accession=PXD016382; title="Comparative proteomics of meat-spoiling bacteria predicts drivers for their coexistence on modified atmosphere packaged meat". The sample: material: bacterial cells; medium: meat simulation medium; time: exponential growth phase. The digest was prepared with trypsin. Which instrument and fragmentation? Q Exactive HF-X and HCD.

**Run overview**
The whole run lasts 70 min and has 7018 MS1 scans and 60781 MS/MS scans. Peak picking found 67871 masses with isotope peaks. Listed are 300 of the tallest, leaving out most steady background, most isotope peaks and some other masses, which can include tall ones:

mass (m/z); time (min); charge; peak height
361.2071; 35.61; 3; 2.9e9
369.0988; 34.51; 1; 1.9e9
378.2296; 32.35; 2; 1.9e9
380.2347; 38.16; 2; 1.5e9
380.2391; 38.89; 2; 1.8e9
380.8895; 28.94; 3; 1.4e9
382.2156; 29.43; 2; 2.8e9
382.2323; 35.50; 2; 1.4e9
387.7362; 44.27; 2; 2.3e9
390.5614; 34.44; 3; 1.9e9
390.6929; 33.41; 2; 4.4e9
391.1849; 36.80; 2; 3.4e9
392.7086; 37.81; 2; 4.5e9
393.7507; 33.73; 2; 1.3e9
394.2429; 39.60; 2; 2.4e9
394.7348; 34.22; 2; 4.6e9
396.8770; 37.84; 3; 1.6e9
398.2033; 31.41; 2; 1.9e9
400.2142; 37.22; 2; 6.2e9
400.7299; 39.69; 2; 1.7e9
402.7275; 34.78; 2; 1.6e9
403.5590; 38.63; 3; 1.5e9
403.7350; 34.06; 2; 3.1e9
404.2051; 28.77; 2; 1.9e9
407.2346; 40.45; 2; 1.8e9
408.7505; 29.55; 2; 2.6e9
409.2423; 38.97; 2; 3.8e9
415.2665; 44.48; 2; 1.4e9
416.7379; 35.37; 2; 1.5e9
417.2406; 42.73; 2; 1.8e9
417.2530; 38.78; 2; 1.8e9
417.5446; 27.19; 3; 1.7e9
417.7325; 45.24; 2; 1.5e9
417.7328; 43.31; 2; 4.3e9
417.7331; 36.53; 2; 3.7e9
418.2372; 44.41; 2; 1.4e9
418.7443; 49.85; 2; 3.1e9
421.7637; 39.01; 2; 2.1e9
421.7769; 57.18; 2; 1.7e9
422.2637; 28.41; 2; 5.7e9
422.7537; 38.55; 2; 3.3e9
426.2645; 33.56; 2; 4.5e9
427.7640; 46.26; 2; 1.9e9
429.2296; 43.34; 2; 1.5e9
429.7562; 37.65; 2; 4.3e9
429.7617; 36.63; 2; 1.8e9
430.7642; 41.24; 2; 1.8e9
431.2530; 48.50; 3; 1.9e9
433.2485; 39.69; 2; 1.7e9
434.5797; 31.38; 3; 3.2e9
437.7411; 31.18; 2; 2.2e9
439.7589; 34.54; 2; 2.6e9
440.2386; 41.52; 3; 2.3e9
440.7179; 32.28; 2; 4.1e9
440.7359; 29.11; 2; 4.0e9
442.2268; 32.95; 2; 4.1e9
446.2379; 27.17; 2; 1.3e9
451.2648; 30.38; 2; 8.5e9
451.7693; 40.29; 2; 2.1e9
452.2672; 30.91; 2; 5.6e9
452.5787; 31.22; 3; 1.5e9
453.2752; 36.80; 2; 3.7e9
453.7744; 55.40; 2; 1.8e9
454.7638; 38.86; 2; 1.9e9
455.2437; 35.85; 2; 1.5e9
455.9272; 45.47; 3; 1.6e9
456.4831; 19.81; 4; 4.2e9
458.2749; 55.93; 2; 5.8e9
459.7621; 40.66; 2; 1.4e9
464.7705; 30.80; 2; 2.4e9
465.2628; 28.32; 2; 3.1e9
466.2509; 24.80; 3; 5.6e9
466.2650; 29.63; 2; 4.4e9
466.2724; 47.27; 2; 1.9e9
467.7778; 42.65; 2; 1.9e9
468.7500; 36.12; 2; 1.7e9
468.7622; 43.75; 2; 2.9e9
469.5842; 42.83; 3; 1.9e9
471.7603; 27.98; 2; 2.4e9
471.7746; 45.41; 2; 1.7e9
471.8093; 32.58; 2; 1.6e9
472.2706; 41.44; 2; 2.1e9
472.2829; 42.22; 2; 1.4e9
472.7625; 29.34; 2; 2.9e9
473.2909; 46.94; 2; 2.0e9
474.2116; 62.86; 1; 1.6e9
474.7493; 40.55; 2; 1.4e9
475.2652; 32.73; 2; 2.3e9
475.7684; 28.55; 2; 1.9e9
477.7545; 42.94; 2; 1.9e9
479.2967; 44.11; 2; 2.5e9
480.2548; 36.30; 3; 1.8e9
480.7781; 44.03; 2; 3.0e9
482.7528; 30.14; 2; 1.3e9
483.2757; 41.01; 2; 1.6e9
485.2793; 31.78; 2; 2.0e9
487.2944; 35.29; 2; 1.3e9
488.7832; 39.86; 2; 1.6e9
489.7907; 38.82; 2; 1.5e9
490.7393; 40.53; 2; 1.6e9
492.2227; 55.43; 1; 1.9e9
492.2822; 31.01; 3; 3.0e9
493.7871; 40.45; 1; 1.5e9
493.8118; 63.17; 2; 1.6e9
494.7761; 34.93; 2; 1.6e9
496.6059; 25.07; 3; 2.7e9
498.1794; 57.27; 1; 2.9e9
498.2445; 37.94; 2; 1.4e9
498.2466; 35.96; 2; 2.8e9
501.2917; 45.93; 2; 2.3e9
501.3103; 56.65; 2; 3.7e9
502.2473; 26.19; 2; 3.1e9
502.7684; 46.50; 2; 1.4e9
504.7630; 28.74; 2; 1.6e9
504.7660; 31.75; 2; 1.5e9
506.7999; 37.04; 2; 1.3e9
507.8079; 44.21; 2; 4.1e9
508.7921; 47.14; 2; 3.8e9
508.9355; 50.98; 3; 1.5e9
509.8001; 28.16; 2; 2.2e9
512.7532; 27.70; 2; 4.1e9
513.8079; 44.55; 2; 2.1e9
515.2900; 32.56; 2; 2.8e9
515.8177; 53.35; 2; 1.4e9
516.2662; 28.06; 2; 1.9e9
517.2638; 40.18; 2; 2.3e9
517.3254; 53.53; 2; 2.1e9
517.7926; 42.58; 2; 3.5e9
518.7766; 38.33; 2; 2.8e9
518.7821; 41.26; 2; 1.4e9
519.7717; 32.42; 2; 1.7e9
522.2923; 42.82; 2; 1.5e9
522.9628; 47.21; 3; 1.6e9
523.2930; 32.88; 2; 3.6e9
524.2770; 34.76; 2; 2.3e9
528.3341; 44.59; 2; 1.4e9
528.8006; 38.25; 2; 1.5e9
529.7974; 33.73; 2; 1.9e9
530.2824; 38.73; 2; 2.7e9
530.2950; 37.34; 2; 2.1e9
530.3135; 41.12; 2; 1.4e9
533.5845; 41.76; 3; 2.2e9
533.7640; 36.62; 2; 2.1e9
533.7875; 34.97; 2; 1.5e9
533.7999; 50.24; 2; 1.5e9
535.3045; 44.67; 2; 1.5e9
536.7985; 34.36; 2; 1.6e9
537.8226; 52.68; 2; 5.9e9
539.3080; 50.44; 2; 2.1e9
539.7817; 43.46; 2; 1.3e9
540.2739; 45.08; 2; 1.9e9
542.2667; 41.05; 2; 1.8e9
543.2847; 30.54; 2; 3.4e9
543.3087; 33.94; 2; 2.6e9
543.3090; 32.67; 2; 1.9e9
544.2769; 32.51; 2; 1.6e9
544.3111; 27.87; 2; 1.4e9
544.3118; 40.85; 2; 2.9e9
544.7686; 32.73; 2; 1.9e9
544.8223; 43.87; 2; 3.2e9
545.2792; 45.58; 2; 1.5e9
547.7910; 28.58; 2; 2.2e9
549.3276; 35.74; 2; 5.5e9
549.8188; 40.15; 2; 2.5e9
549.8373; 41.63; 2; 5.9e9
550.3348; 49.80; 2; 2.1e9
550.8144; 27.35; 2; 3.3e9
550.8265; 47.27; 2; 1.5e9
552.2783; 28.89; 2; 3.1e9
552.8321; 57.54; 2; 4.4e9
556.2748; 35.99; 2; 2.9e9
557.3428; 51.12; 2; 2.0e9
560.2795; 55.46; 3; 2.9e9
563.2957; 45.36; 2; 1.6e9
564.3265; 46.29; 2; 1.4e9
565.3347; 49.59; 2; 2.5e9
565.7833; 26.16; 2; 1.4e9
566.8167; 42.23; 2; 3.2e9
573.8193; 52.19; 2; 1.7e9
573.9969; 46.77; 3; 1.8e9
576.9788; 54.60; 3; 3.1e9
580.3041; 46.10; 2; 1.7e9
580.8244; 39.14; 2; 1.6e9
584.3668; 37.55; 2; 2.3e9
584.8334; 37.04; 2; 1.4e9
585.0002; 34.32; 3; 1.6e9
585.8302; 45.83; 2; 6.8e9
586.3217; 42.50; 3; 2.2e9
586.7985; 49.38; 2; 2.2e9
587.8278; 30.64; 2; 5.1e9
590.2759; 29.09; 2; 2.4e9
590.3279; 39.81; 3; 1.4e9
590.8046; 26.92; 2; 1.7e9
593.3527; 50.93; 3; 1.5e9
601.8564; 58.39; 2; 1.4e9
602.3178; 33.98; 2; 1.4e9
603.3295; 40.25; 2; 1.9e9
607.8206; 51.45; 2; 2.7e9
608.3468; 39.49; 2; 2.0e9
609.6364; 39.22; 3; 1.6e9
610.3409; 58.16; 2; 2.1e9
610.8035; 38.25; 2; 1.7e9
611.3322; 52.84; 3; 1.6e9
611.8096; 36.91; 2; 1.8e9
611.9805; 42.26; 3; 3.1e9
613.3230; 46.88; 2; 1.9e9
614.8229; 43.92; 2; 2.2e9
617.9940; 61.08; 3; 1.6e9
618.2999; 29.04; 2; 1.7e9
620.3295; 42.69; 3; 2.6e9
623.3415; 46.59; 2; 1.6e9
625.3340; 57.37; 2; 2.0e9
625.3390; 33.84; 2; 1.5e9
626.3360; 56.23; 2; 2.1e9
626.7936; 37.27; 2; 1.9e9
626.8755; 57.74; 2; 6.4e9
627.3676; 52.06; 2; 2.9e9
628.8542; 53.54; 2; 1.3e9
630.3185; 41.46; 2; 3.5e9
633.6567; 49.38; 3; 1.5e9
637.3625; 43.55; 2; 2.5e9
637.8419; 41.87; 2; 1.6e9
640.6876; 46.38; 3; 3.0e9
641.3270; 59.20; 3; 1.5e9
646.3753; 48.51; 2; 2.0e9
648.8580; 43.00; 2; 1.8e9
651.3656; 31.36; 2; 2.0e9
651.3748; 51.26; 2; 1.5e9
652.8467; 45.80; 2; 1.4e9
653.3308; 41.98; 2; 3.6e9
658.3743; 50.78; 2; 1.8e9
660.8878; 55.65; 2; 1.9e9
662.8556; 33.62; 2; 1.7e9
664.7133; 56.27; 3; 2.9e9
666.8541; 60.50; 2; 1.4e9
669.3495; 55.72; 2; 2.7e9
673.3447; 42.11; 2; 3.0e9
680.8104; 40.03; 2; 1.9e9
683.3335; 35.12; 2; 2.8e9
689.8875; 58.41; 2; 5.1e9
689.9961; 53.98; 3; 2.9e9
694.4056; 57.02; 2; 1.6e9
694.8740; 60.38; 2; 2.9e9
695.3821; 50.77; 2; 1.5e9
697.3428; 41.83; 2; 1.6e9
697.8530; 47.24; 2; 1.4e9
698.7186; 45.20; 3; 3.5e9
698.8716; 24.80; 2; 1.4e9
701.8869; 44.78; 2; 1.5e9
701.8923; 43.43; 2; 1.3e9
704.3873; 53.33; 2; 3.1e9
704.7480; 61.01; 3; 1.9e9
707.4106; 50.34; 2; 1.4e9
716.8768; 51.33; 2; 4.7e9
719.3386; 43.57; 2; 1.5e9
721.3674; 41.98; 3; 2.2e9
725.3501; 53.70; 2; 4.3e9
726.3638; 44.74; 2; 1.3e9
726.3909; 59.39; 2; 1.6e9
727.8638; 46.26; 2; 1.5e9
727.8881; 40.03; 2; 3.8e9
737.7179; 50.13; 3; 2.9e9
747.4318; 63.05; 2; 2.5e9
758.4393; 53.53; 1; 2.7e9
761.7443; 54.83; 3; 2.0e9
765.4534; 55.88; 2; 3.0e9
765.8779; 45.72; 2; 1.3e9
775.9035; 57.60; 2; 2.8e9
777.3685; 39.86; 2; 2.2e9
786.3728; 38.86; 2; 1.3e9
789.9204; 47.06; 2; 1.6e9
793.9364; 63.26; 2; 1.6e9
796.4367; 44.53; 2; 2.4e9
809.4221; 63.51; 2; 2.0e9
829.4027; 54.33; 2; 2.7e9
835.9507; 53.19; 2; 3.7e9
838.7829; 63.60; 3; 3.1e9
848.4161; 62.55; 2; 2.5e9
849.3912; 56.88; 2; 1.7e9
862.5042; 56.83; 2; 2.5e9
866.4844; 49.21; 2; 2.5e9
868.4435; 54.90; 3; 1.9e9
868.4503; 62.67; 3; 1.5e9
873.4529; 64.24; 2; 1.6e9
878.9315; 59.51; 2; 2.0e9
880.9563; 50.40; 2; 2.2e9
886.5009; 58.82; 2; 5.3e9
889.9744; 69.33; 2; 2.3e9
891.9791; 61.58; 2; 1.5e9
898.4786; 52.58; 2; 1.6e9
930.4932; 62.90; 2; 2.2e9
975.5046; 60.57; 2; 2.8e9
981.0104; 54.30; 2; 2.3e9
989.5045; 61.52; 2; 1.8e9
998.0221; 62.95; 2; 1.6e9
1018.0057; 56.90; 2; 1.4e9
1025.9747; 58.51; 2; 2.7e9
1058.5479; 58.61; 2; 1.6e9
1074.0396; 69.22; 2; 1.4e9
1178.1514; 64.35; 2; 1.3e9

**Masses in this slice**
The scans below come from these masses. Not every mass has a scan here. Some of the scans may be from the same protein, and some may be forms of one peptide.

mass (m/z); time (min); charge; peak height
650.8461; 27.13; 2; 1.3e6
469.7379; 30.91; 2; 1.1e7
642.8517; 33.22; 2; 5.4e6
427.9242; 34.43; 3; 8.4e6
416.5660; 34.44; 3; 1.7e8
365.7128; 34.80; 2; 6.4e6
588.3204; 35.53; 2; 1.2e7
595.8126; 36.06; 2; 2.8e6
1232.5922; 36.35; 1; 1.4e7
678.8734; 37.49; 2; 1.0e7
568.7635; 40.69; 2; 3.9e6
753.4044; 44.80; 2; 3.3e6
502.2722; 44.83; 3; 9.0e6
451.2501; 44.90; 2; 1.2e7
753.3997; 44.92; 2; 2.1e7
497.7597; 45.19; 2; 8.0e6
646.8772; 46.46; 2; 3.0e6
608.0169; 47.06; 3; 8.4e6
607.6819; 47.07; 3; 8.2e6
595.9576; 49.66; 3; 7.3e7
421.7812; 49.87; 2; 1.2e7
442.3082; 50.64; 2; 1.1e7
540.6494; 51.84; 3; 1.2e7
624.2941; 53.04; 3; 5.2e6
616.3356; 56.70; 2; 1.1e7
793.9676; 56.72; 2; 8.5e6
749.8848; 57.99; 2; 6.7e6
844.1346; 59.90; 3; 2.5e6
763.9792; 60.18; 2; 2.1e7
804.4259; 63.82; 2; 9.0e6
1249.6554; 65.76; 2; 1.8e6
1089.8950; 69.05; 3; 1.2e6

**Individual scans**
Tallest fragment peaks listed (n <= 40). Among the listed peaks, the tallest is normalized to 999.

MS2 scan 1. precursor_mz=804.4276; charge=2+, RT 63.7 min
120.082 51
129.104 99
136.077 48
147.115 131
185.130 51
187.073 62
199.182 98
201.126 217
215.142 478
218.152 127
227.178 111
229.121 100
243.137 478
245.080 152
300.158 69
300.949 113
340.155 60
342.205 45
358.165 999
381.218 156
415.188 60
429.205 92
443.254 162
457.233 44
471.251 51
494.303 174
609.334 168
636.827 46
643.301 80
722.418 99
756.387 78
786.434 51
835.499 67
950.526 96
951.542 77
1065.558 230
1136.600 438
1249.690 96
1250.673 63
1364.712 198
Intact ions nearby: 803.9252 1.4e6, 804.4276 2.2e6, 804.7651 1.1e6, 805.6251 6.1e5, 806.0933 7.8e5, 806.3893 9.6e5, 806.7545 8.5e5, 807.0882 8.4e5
Sequence: IEDIADDLLDLYAK with an M+1 precursor - 0.99
Protein: Transcription-repair-coupling factor (mfd, A0AB35G2F6)
Peak identities: 129.10 y1-H2O, 136.08 imm. Y, 147.12 y1, 185.13 int. IA, 187.07 int. AD, 199.18 int. LL-CO, 201.13 y2-NH3, 215.14 a2, 218.15 y2, 227.18 int. LL, 229.12 int. DI, 243.14 b2, 245.08 int. ED, 300.16 int. DIA, 340.16 b3-H2O, 342.21 int. DLL, 358.17 b3, 381.22 y3, 415.19 int. DIAD, 429.21 int. EDIA, 443.25 a4, 457.23 int. DDLL, 471.25 b4, 494.30 y4, 609.33 y5, 722.42 y6, 835.50 y7, 950.53 y8, 1065.56 y9, 1136.60 y10, 1249.69 y11, 1364.71 y12

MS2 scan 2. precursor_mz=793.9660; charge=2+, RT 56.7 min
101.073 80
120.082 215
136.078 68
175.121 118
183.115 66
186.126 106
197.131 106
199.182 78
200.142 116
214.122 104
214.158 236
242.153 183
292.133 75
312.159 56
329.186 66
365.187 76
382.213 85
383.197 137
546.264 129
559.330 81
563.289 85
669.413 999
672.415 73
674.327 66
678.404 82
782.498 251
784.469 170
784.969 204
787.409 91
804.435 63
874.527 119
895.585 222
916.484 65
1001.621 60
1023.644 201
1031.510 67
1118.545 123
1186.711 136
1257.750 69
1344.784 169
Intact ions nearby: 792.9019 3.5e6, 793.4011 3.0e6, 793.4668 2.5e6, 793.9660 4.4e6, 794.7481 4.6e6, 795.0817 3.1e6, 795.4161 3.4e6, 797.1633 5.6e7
Sequence: QLSAYQLIPGQVLR with an M+1 precursor - 0.99
Protein: Transcription-repair-coupling factor (mfd, A0AB35G2F6)
Peak identities: 101.07 a1, 136.08 imm. Y, 175.12 y1, 214.16 a2, 242.15 b2, 292.13 int. YQ, 312.16 b3-NH3, 329.19 b3, 382.21 b4-H2O, 383.20 b4-NH3, 546.26 b5-NH3, 563.29 b5, 669.41 y6, 674.33 b6-NH3, 782.50 y7, 784.47 parent-H2O++, 784.97 parent-H2O++ iso1, 787.41 b7-NH3, 804.44 b7, 895.59 y8, 1023.64 y9, 1186.71 y10, 1257.75 y11, 1344.78 y12

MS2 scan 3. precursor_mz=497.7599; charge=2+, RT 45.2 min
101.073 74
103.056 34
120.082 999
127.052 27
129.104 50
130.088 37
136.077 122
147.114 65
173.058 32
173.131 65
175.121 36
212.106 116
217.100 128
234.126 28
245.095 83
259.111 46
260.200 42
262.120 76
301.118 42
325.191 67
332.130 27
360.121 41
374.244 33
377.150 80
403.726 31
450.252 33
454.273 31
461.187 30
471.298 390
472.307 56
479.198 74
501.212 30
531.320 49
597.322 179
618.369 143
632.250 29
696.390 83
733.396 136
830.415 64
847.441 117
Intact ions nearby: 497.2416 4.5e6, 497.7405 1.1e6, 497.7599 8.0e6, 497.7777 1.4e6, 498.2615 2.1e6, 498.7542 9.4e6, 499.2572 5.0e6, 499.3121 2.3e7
Sequence: FNDFPNIK - 0.99
Protein: Transcription-repair-coupling factor (mfd, A0AB35G2F6)
Peak identities: 120.08 imm. F, 129.10 y1-H2O, 130.09 y1-NH3, 147.11 y1, 212.11 int. PN, 234.13 a2, 245.10 b2-NH3, 260.20 y2, 262.12 b2, 325.19 int. PNI, 360.12 b3-NH3, 374.24 y3, 377.15 b3, 454.27 y4-NH3, 471.30 y4, 618.37 y5, 733.40 y6, 830.42 y7-NH3, 847.44 y7

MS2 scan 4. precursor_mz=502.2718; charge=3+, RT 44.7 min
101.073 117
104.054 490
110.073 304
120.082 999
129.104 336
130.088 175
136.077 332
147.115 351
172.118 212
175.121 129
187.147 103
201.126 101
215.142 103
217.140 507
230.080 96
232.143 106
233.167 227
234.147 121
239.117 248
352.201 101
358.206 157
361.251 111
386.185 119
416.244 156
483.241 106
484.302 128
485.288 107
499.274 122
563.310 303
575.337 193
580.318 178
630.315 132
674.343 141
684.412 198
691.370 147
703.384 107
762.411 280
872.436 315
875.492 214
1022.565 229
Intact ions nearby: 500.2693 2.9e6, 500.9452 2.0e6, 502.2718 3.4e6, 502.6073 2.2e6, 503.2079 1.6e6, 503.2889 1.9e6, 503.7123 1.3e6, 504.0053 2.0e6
Sequence: MLTHFLAQSDTIK - 0.99
Protein: Transcription-repair-coupling factor (mfd, A0AB35G2F6)
Peak identities: 101.07 imm. Q, 104.05 imm. M, 110.07 imm. H, 120.08 imm. F, 129.10 y1-H2O, 130.09 y1-NH3, 147.12 y1, 187.15 int. LT-CO, 215.14 int. LT, 217.14 a2, 239.12 int. TH, 352.20 int. LTH, 361.25 y3, 386.19 int. THF, 483.24 b4, 499.27 int. LTHF, 563.31 y5, 580.32 y10++, 630.32 b5, 674.34 y6-NH3, 691.37 y6, 762.41 y7, 875.49 y8, 1022.57 y9

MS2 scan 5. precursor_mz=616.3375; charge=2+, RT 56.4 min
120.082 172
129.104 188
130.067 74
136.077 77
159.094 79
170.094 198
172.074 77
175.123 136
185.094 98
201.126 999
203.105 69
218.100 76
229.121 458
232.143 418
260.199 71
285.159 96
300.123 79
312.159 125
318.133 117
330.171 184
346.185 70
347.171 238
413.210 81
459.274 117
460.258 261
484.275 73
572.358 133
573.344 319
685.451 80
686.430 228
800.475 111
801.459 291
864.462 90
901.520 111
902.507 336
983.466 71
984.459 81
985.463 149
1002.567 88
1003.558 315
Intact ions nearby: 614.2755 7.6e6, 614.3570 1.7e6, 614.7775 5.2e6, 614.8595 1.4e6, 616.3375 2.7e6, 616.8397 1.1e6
Sequence: GNLAIGFEWPK - 0.45
Protein: Transcription-repair-coupling factor (mfd, A0AB35G2F6), if the peptide is right
Peak identities: 120.08 imm. F, 159.09 imm. W, 172.07 b2, 285.16 b3

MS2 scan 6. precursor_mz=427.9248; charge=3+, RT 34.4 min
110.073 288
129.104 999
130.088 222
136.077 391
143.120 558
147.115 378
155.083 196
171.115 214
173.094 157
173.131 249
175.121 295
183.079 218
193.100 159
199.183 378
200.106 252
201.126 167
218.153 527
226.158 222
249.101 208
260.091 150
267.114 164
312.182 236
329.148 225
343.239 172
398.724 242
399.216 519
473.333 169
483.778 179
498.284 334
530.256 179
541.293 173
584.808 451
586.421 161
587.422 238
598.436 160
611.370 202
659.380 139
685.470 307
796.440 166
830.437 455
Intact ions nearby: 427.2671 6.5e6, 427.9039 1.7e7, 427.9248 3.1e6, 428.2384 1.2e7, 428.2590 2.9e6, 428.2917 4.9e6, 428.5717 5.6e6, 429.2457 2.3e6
Sequence: LLPKPETVDAAK - 0.90
Protein: Transcription-repair-coupling factor (mfd, A0AB35G2F6)
Peak identities: 129.10 y1-H2O, 130.09 y1-NH3, 147.12 y1, 199.18 a2, 201.13 y2-NH3, 218.15 y2, 830.44 y8

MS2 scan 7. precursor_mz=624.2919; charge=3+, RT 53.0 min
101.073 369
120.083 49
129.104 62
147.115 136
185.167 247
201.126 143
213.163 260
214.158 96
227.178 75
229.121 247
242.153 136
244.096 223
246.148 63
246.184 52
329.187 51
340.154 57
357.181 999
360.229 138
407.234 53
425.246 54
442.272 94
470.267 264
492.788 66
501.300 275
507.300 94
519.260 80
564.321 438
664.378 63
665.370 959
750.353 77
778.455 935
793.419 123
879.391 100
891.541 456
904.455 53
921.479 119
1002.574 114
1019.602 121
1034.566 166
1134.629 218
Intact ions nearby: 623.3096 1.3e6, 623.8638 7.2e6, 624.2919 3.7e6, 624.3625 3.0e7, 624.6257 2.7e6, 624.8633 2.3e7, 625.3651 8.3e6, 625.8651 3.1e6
Sequence: TDKEFEEIETDMLDR - 0.60
Protein: Transcription-repair-coupling factor (mfd, A0AB35G2F6), if the peptide is right
Peak identities: 120.08 imm. F, 750.35 y6, 879.39 y7

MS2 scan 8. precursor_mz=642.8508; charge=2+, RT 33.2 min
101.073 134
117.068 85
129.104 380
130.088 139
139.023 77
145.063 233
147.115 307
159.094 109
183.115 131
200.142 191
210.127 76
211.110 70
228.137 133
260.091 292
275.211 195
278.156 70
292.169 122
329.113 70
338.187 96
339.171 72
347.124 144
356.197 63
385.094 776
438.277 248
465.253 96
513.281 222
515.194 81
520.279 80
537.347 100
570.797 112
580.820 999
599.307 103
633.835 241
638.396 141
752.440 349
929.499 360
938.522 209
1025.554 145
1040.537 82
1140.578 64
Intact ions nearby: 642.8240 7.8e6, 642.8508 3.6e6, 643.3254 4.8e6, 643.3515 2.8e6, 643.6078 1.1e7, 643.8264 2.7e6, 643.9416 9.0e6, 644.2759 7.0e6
Sequence: QVQPNQAQIMK - 0.90
Protein: Transcription-repair-coupling factor (mfd, A0AB35G2F6)
Peak identities: 101.07 a1, 129.10 y1-H2O, 130.09 y1-NH3, 147.12 y1, 200.14 a2, 210.13 b2-H2O, 211.11 b2-NH3, 228.14 b2, 278.16 y2, 338.19 b3-H2O, 339.17 b3-NH3, 356.20 b3, 465.25 y8++, 929.50 y8, 1040.54 y9-NH3
Probable second peptide in the scan: SGDSWNTVYKK, 2+, precursor 642.82. Ions: 145.06 b2, 260.09 b3, 275.21 y2, 347.12 b4, 438.28 y3, 537.35 y4, 638.40 y5, 752.44 y6, 938.52 y7, 1025.55 y8, 1140.58 y9

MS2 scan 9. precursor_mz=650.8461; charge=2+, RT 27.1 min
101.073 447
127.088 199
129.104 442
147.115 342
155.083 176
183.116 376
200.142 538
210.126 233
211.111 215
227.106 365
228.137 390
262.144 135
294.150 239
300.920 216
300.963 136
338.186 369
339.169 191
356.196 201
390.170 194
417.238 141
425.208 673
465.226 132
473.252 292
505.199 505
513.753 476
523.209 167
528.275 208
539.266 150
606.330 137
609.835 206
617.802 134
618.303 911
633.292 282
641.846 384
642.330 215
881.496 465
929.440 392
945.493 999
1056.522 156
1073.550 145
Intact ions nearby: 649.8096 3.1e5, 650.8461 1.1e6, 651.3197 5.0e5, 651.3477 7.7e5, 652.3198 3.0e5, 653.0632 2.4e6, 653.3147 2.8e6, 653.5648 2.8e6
Against scan 8, this peptide measures about 15.99 Da heavier. Shared peaks include that scan's b2, b3 and y1. Shifted by that mass, divided by the ion's charge: scan 8's y2 to 294.15, y8 to 945.49, y8++ to 473.25.
Sequence: QVQPNQAQIM[+15.9949]K - 0.99
Protein: Transcription-repair-coupling factor (mfd, A0AB35G2F6)
Peak identities: 101.07 a1, 129.10 y1-H2O, 147.12 y1, 200.14 a2, 210.13 b2-H2O, 211.11 b2-NH3, 228.14 b2, 294.15 y2, 338.19 b3-H2O, 339.17 b3-NH3, 356.20 b3, 473.25 y8++, 539.27 int. PNQAQ, 606.33 y5, 641.85 parent-H2O++, 642.33 parent-NH3++, 881.50 y8-CH4SO, 945.49 y8, 1056.52 y9-NH3, 1073.55 y9

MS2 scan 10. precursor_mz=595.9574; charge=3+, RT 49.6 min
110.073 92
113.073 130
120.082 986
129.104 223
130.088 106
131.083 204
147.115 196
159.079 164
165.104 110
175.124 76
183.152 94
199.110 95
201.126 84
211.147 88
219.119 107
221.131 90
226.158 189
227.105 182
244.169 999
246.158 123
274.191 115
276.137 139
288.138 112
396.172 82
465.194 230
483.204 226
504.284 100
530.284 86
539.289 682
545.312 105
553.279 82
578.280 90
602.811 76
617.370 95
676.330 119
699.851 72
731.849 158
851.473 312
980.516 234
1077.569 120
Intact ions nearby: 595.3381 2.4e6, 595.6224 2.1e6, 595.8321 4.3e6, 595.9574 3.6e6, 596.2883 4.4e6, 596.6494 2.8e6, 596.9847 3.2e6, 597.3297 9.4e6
Sequence: unassigned

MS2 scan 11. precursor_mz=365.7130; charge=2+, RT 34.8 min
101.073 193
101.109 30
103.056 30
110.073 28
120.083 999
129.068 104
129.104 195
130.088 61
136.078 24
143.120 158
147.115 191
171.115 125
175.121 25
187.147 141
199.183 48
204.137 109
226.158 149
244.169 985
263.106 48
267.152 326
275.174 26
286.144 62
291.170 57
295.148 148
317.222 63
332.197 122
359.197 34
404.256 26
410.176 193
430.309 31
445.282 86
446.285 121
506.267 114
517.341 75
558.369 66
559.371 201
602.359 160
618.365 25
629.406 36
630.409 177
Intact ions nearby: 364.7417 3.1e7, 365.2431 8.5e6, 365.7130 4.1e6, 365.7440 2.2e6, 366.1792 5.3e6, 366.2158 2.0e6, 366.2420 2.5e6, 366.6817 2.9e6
Sequence: GAGDILGK - 0.99
Protein: Transcription-repair-coupling factor (mfd, A0AB35G2F6)
Peak identities: 101.07 a2, 101.11 imm. K, 129.07 b2, 129.10 y1-H2O, 130.09 y1-NH3, 147.12 y1, 204.14 y2, 317.22 y3, 430.31 y4, 602.36 y6

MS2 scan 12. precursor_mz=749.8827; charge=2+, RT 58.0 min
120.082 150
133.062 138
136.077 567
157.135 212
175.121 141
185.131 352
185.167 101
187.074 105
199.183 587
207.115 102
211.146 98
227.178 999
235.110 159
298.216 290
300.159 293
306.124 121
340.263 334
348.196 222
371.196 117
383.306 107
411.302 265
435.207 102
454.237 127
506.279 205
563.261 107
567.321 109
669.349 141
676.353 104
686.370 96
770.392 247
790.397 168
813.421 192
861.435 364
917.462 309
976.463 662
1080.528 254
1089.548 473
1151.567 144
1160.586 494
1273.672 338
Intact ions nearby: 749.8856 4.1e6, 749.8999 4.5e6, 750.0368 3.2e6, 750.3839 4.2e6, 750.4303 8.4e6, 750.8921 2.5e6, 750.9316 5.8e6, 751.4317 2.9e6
Sequence: LAYAYFTYPFSR - 0.99
Protein: Transcription-repair-coupling factor (mfd, A0AB35G2F6)
Peak identities: 120.08 imm. F, 136.08 imm. Y, 157.14 a2, 175.12 y1, 185.13 b2, 348.20 b3, 506.28 y4, 669.35 y5, 770.39 y6, 917.46 y7, 1080.53 y8, 1151.57 y9
Probable second peptide in the scan: ILLALDANLQEMR, 2+, precursor 750.42. Ions: 227.18 b2, 340.26 b3, 411.30 b4, 435.21 y3, 676.35 y5, 790.40 y6, 861.44 y7, 976.46 y8, 1089.55 y9, 1160.59 y10, 1273.67 y11

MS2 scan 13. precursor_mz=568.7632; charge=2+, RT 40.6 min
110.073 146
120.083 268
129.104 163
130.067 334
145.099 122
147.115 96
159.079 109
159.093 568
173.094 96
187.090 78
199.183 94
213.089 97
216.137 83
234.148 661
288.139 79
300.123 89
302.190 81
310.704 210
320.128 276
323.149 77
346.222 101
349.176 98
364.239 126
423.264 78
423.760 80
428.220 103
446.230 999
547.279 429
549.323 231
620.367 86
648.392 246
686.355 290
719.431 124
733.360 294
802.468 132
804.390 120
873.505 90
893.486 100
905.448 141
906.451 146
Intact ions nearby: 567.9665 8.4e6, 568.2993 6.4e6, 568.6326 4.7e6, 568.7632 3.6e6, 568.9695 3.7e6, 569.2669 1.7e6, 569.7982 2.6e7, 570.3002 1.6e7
Sequence: FGDMPDEVAR - 0.60
Protein: Transcription-repair-coupling factor (mfd, A0AB35G2F6), if the peptide is right
Peak identities: 120.08 imm. F, 187.09 b2-H2O, 320.13 b3, 686.36 y6

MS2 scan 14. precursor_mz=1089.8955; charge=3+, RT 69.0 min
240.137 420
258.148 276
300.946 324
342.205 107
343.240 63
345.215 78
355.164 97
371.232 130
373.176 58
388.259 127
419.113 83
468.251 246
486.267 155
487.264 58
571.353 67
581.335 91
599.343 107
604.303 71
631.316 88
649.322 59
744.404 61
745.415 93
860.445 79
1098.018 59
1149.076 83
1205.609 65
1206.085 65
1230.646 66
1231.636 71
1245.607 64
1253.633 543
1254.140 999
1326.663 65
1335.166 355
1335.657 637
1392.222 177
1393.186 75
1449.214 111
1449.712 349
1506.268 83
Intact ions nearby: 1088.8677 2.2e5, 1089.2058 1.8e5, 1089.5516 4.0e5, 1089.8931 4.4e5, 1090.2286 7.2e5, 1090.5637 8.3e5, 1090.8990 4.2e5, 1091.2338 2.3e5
Sequence: GSIIDIYPLTSDEPIRLDFFDDELDQLK - 0.90
Protein: Transcription-repair-coupling factor (mfd, A0AB35G2F6)
Peak identities: 240.14 b3-H2O, 258.15 b3, 342.21 int. IID, 343.24 a4, 371.23 b4, 388.26 y3, 468.25 b5-H2O, 486.27 b5, 571.35 a6, 581.34 b6-H2O, 599.34 b6, 744.40 b7-H2O, 745.42 y6, 860.45 y7, 1253.63 y21++, 1254.14 y21++ iso1, 1326.66 b23++, 1335.17 y22++, 1335.66 y22++ iso1, 1449.21 y24++, 1449.71 y24++ iso1

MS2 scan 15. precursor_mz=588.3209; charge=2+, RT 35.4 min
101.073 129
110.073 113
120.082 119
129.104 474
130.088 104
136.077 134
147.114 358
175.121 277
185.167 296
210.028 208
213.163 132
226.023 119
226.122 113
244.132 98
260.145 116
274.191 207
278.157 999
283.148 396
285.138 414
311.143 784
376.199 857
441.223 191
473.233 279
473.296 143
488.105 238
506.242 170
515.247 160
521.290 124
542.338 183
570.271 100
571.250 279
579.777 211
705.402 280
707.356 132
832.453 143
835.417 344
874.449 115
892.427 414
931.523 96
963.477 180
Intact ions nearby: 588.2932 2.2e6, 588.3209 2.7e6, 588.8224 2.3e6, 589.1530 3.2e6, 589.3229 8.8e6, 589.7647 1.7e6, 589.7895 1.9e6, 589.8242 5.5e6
Sequence: LVQGAGEFAQR - 0.99
Protein: Transcription-repair-coupling factor (mfd, A0AB35G2F6)
Peak identities: 101.07 imm. Q, 120.08 imm. F, 175.12 y1, 185.17 a2, 213.16 b2, 473.23 y9-H2O++, 521.29 y4, 707.36 y6, 835.42 y8, 963.48 y9

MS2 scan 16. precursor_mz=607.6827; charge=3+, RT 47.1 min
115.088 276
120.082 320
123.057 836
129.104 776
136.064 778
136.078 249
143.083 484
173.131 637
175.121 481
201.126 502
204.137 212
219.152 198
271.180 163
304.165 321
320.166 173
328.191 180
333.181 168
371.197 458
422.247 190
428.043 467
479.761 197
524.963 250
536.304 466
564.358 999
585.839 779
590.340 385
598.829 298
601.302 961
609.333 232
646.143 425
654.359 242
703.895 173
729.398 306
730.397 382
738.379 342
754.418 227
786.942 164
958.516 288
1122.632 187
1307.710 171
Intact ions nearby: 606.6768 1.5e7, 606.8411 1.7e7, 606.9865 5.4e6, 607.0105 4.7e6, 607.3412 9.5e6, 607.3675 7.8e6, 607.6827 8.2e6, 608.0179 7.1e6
Sequence: LSLTVGQTYQLNDIKK - 0.90
Protein: Transcription-repair-coupling factor (mfd, A0AB35G2F6)
Peak identities: 129.10 y1-H2O, 136.08 imm. Y, 173.13 a2, 201.13 b2, 654.36 y11++, 703.90 y12++, 754.42 y13++, 1122.63 y9, 1307.71 y11

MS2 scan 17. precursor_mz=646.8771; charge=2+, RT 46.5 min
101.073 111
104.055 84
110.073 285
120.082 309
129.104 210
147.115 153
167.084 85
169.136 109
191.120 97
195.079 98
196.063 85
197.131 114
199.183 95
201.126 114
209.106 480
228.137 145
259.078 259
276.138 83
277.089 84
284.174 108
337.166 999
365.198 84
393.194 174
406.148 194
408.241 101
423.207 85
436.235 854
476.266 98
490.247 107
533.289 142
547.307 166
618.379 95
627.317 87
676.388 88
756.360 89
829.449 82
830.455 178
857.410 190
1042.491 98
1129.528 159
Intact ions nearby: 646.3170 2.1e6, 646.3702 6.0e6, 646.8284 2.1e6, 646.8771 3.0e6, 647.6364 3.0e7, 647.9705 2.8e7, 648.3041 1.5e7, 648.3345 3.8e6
Sequence: unidentified

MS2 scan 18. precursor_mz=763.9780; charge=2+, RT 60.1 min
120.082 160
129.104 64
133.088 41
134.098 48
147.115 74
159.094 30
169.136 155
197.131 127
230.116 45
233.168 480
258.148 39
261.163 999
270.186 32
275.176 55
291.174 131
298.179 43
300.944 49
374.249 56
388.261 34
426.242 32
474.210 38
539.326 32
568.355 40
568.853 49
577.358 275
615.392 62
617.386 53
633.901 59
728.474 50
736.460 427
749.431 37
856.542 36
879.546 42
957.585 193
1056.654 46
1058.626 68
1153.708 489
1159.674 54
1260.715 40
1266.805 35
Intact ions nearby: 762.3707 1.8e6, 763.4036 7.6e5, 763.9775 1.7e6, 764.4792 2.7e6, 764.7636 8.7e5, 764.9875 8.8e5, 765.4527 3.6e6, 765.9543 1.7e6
Sequence: IFIPVTQLNLIQK - 0.98
Protein: Transcription-repair-coupling factor (mfd, A0AB35G2F6)
Peak identities: 120.08 imm. F, 129.10 y1-H2O, 147.12 y1, 169.14 int. PV-CO, 197.13 int. PV, 230.12 int. TQ, 233.17 a2, 258.15 y2-NH3, 261.16 b2, 275.18 y2, 298.18 int. PVT, 374.25 b3, 388.26 y3, 426.24 int. PVTQ, 539.33 int. PVTQL, 568.36 y10-H2O++, 568.85 y10-H2O++ iso1, 577.36 y10++, 615.39 y5, 633.90 y11++, 728.47 y6, 856.54 y7, 957.59 y8, 1056.65 y9, 1153.71 y10, 1266.81 y11

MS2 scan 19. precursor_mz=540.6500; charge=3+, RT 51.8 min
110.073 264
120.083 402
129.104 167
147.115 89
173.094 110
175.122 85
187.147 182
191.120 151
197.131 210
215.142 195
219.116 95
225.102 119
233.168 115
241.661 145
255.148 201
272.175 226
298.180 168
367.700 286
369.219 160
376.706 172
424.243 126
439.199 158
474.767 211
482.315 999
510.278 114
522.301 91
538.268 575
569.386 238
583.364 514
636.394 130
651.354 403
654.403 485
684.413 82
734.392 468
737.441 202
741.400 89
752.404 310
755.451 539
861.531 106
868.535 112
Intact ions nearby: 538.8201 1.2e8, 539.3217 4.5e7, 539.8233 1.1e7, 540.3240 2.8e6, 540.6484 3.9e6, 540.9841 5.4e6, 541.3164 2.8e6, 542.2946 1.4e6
Sequence: HSVDVLTLTATPIPR - 0.99
Protein: Transcription-repair-coupling factor (mfd, A0AB35G2F6)
Peak identities: 110.07 imm. H, 173.09 int. TA, 175.12 y1, 187.15 int. LT-CO, 197.13 int. LT-H2O, 215.14 int. LT, 225.10 b2, 241.66 y4++, 255.15 y2-NH3, 272.18 y2, 367.70 b7-H2O++, 376.71 b7++, 424.24 b8-H2O++, 439.20 b4, 474.77 b9-H2O++, 482.32 y4, 510.28 a5, 538.27 b5, 583.36 y5, 636.39 y6-H2O, 651.35 b6, 654.40 y6, 734.39 b7-H2O, 737.44 y7-H2O, 752.40 b7, 755.45 y7, 868.54 y8

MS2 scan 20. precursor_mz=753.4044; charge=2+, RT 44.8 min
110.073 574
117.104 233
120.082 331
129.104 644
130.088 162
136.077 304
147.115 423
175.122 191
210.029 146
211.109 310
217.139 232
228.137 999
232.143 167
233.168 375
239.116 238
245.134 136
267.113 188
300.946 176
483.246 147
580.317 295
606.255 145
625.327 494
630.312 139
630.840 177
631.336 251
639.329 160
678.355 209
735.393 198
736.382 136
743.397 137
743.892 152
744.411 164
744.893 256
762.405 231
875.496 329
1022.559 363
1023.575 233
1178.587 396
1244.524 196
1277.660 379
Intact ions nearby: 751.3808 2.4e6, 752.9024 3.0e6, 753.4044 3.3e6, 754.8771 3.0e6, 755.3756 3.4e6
Sequence: MLTHFLAQSDTIK with an M+1 precursor - 0.99
Protein: Transcription-repair-coupling factor (mfd, A0AB35G2F6)
Peak identities: 110.07 imm. H, 120.08 imm. F, 129.10 y1-H2O, 130.09 y1-NH3, 147.12 y1, 217.14 a2, 245.13 b2, 483.25 b4, 580.32 y10++, 630.31 b5, 630.84 y11++, 631.34 y11++ iso1, 743.40 b6, 743.89 parent-H2O++, 762.41 y7, 875.50 y8, 1022.56 y9

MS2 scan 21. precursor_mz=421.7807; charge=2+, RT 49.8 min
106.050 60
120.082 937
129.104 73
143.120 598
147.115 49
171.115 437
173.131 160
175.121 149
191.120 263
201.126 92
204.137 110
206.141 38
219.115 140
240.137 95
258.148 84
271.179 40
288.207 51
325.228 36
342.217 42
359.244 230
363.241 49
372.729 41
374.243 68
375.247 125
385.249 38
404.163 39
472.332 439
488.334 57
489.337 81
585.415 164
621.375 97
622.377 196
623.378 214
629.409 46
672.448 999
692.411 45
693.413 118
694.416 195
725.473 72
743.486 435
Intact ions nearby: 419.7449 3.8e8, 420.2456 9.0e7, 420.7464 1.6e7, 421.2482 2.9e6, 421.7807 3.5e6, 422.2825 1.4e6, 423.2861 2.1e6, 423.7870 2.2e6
Sequence: VASLLALR - 0.99
Protein: Transcription-repair-coupling factor (mfd, A0AB35G2F6)
Peak identities: 143.12 a2, 171.12 b2, 173.13 int. SL-CO, 175.12 y1, 201.13 int. SL, 240.14 b3-H2O, 258.15 b3, 271.18 y2-NH3, 288.21 y2, 342.22 y3-NH3, 359.24 y3, 363.24 y7-H2O++, 385.25 int. ASLL, 472.33 y4, 585.42 y5, 672.45 y6, 725.47 y7-H2O, 743.49 y7

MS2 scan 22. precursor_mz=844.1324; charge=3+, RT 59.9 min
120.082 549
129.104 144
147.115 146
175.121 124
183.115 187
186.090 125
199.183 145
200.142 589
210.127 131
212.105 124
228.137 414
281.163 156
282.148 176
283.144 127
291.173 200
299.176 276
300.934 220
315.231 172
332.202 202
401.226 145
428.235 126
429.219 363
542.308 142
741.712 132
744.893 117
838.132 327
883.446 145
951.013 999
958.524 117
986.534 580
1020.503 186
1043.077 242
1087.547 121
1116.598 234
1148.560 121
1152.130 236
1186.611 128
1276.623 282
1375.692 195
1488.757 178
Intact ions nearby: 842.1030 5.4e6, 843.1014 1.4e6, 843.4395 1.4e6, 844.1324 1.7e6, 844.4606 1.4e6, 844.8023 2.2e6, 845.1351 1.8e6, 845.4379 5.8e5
Sequence: QVAFLAPTTILVQQHYETMLAR - 0.99
Protein: Transcription-repair-coupling factor (mfd, A0AB35G2F6)
Peak identities: 120.08 imm. F, 175.12 y1, 200.14 a2, 210.13 b2-H2O, 228.14 b2, 281.16 b3-H2O, 282.15 b3-NH3, 299.18 b3, 332.20 int. AFL, 428.24 b4-H2O, 429.22 b4-NH3, 542.31 b5-NH3, 744.89 y12++, 838.13 parent-H2O+++, 883.45 y7, 951.01 y16++, 986.53 y17++, 1020.50 y8, 1043.08 y18++, 1116.60 y19++, 1148.56 y9, 1152.13 y20++, 1276.62 y10, 1375.69 y11

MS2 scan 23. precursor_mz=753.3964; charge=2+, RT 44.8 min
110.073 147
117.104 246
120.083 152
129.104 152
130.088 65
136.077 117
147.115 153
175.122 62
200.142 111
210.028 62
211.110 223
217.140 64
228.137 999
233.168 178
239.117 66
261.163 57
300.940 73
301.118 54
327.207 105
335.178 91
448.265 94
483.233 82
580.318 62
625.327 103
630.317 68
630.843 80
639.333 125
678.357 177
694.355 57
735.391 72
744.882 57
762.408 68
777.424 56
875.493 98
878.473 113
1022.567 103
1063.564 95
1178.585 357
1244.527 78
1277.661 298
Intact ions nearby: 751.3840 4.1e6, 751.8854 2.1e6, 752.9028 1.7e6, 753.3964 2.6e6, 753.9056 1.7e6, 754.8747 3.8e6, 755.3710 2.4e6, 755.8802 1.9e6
Sequence: MLTHFLAQSDTIK with an M+1 precursor - 0.55
Protein: Transcription-repair-coupling factor (mfd, A0AB35G2F6), if the peptide is right
Peak identities: 110.07 imm. H, 120.08 imm. F, 129.10 y1-H2O, 130.09 y1-NH3, 147.12 y1, 217.14 a2, 580.32 y10++, 630.32 b5, 630.84 y11++, 762.41 y7, 875.49 y8, 1022.57 y9

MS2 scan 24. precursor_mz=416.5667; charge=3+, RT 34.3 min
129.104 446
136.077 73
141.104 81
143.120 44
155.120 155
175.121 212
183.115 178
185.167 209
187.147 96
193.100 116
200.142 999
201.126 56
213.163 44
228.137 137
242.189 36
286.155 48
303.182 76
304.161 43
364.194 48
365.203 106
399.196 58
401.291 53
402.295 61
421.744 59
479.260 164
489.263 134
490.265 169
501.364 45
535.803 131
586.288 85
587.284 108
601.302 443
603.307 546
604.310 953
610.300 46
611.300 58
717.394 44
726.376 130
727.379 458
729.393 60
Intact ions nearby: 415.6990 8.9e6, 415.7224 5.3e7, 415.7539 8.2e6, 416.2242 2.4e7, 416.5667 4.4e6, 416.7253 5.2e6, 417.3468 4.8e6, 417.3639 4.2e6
Sequence: not identified

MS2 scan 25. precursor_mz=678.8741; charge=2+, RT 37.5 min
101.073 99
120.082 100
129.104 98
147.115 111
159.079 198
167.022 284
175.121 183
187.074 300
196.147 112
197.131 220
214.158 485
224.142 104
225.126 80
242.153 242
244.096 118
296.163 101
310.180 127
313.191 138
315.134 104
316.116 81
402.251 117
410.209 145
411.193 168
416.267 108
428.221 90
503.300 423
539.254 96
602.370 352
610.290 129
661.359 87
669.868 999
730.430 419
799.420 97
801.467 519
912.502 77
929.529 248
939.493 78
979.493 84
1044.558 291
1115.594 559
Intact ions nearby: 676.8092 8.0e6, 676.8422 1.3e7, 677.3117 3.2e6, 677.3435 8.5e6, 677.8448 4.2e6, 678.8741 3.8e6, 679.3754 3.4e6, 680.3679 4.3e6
Sequence: QLADQAQVTNIR - 0.99
Protein: Transcription-repair-coupling factor (mfd, A0AB35G2F6)
Peak identities: 101.07 a1, 159.08 int. AD-CO, 175.12 y1, 187.07 int. AD, 214.16 a2, 224.14 b2-H2O, 225.13 b2-NH3, 242.15 b2, 244.10 int. DQ, 296.16 b3-NH3, 313.19 b3, 315.13 int. ADQ, 402.25 y3, 410.21 b4-H2O, 411.19 b4-NH3, 428.22 b4, 503.30 y4, 539.25 b5-NH3, 602.37 y5, 610.29 b6-NH3, 669.87 parent-H2O++, 730.43 y6, 801.47 y7, 912.50 y8-NH3, 929.53 y8, 1044.56 y9, 1115.59 y10

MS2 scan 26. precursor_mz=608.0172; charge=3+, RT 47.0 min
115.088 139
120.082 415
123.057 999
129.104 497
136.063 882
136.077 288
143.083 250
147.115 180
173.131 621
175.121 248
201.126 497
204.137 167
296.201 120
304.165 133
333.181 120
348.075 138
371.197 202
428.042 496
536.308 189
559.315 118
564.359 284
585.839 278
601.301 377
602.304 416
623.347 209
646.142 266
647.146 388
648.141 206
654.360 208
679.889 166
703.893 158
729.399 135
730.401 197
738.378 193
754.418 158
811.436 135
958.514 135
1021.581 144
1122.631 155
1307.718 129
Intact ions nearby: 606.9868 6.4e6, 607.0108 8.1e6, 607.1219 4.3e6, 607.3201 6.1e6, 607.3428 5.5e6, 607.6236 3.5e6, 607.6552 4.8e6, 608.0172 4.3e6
Sequence: LSLTVGQTYQLNDIKK with an M+1 precursor - 0.90
Protein: Transcription-repair-coupling factor (mfd, A0AB35G2F6)
Peak identities: 129.10 y1-H2O, 136.08 imm. Y, 147.12 y1, 173.13 a2, 201.13 b2, 296.20 b3-H2O, 654.36 y11++, 703.89 y12++, 754.42 y13++, 1021.58 y8, 1122.63 y9, 1307.72 y11

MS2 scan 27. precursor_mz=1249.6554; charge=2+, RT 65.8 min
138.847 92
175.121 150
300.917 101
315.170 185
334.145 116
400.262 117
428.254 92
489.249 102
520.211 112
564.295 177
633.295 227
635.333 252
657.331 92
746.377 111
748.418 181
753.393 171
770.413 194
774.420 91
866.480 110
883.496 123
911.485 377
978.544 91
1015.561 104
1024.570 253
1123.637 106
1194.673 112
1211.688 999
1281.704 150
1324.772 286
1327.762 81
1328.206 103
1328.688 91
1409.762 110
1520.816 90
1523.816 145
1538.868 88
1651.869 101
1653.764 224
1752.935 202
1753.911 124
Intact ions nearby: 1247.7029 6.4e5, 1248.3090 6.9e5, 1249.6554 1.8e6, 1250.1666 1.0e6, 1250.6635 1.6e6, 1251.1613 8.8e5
Sequence: ADFADLLTQNQSAVIYLANFQR - 0.99
Protein: Transcription-repair-coupling factor (mfd, A0AB35G2F6)
Peak identities: 175.12 y1, 334.15 b3, 520.21 b5, 564.30 y4, 633.30 b6, 635.33 y5, 746.38 b7, 748.42 y6, 911.49 y7, 1024.57 y8, 1123.64 y9, 1194.67 y10, 1281.70 y11, 1409.76 y12, 1523.82 y13, 1651.87 y14, 1752.94 y15

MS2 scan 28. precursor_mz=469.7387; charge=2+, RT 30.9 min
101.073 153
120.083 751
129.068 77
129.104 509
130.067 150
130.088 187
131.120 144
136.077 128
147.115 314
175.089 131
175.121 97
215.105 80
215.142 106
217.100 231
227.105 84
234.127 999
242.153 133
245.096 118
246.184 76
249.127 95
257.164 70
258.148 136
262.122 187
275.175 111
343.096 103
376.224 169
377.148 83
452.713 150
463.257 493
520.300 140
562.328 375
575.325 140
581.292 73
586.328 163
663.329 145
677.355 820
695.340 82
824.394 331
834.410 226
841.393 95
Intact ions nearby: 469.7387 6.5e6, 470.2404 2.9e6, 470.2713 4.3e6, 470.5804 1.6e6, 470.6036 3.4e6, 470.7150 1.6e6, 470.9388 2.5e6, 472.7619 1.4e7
Sequence: NFDVSTQK - 0.99
Protein: Transcription-repair-coupling factor (mfd, A0AB35G2F6)
Peak identities: 101.07 imm. Q, 120.08 imm. F, 129.10 y1-H2O, 130.09 y1-NH3, 147.12 y1, 215.11 int. DV, 234.13 a2, 245.10 b2-NH3, 257.16 y2-H2O, 258.15 y2-NH3, 262.12 b2, 275.18 y2, 376.22 y3, 377.15 b3, 463.26 y4, 562.33 y5, 677.36 y6

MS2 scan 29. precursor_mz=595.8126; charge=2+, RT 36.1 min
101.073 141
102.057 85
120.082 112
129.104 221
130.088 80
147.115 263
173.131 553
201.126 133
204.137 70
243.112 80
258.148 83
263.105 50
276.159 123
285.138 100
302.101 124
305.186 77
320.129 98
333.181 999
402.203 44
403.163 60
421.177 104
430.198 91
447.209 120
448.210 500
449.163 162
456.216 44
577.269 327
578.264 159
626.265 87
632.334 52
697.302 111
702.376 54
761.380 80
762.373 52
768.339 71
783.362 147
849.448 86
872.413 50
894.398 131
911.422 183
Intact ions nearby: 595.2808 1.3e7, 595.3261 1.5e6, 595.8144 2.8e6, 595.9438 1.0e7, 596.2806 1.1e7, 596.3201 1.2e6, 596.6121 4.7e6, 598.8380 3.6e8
Sequence: GGQVFYLHNR - 0.90
Protein: Transcription-repair-coupling factor (mfd, A0AB35G2F6)
Peak identities: 120.08 imm. F, 243.11 b3, 702.38 y5, 849.45 y6

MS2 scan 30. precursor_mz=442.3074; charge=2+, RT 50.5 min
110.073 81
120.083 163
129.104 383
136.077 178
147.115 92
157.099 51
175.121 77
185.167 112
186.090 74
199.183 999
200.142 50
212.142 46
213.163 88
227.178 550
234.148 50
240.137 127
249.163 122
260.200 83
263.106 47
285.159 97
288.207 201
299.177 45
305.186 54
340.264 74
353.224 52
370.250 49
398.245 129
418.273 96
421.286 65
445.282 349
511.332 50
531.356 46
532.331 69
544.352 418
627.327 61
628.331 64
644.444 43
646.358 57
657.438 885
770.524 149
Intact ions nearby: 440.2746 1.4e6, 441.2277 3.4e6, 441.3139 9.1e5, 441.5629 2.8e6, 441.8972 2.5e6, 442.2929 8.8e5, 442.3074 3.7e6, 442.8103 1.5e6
Sequence: LLLVGQIK - 0.99
Protein: Transcription-repair-coupling factor (mfd, A0AB35G2F6)
Peak identities: 129.10 y1-H2O, 147.12 y1, 157.10 int. VG, 185.17 int. LV-CO, 186.09 int. GQ, 199.18 a2, 213.16 int. LV, 227.18 b2, 260.20 y2, 285.16 int. VGQ, 299.18 int. GQI, 340.26 b3, 370.25 y3-H2O, 398.25 int. LVGQ, 445.28 y4, 544.35 y5, 657.44 y6, 770.52 y7

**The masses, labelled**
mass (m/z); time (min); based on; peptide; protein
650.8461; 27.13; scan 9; QVQPNQAQIM[+15.9949]K; mfd
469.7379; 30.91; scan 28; NFDVSTQK; mfd
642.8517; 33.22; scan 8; QVQPNQAQIMK; mfd
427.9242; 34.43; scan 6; LLPKPETVDAAK; mfd
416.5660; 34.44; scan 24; unassigned; -
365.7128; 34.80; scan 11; GAGDILGK; mfd
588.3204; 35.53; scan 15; LVQGAGEFAQR; mfd
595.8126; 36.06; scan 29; GGQVFYLHNR; mfd
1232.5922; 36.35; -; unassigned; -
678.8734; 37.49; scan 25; QLADQAQVTNIR; mfd
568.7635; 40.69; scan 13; FGDMPDEVAR (uncertain); mfd, if the peptide is right
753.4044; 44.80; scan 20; MLTHFLAQSDTIK with an M+1 precursor; mfd
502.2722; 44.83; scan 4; MLTHFLAQSDTIK; mfd
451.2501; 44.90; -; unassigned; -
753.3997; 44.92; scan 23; MLTHFLAQSDTIK with an M+1 precursor (uncertain); mfd, if the peptide is right
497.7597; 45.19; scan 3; FNDFPNIK; mfd
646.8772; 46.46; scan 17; unassigned; -
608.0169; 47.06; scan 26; LSLTVGQTYQLNDIKK with an M+1 precursor; mfd
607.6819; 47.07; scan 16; LSLTVGQTYQLNDIKK; mfd
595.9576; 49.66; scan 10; unassigned; -
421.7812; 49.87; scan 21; VASLLALR; mfd
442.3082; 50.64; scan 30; LLLVGQIK; mfd
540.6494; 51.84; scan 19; HSVDVLTLTATPIPR; mfd
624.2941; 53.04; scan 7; TDKEFEEIETDMLDR (uncertain); mfd, if the peptide is right
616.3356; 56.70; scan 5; GNLAIGFEWPK (only a guess); mfd, if the peptide is right
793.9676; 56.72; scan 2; QLSAYQLIPGQVLR with an M+1 precursor; mfd
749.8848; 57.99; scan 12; LAYAYFTYPFSR; mfd
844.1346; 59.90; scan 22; QVAFLAPTTILVQQHYETMLAR; mfd
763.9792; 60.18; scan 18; IFIPVTQLNLIQK; mfd
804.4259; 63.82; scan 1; IEDIADDLLDLYAK with an M+1 precursor; mfd
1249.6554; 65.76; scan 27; ADFADLLTQNQSAVIYLANFQR; mfd
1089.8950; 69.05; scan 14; GSIIDIYPLTSDEPIRLDFFDDELDQLK; mfd

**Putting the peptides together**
- Scans 1, 2, 3, 4, 6, 8, 9, 11, 12, 14, 15, 16, 18, 19, 20, 21, 22, 25, 26, 27, 28, 29 and 30: 20 peptides of Transcription-repair-coupling factor (mfd, A0AB35G2F6). These scans cover residues 1-13, 99-106, 123-150, 162-208, 327-362, 433-443, 533-545, 577-590, 667-696, 764-778, 826-835, 926-937, 971-978 and 1076-1095 of its 1172 residues. Scans 5, 7, 13 and 23 may belong here too.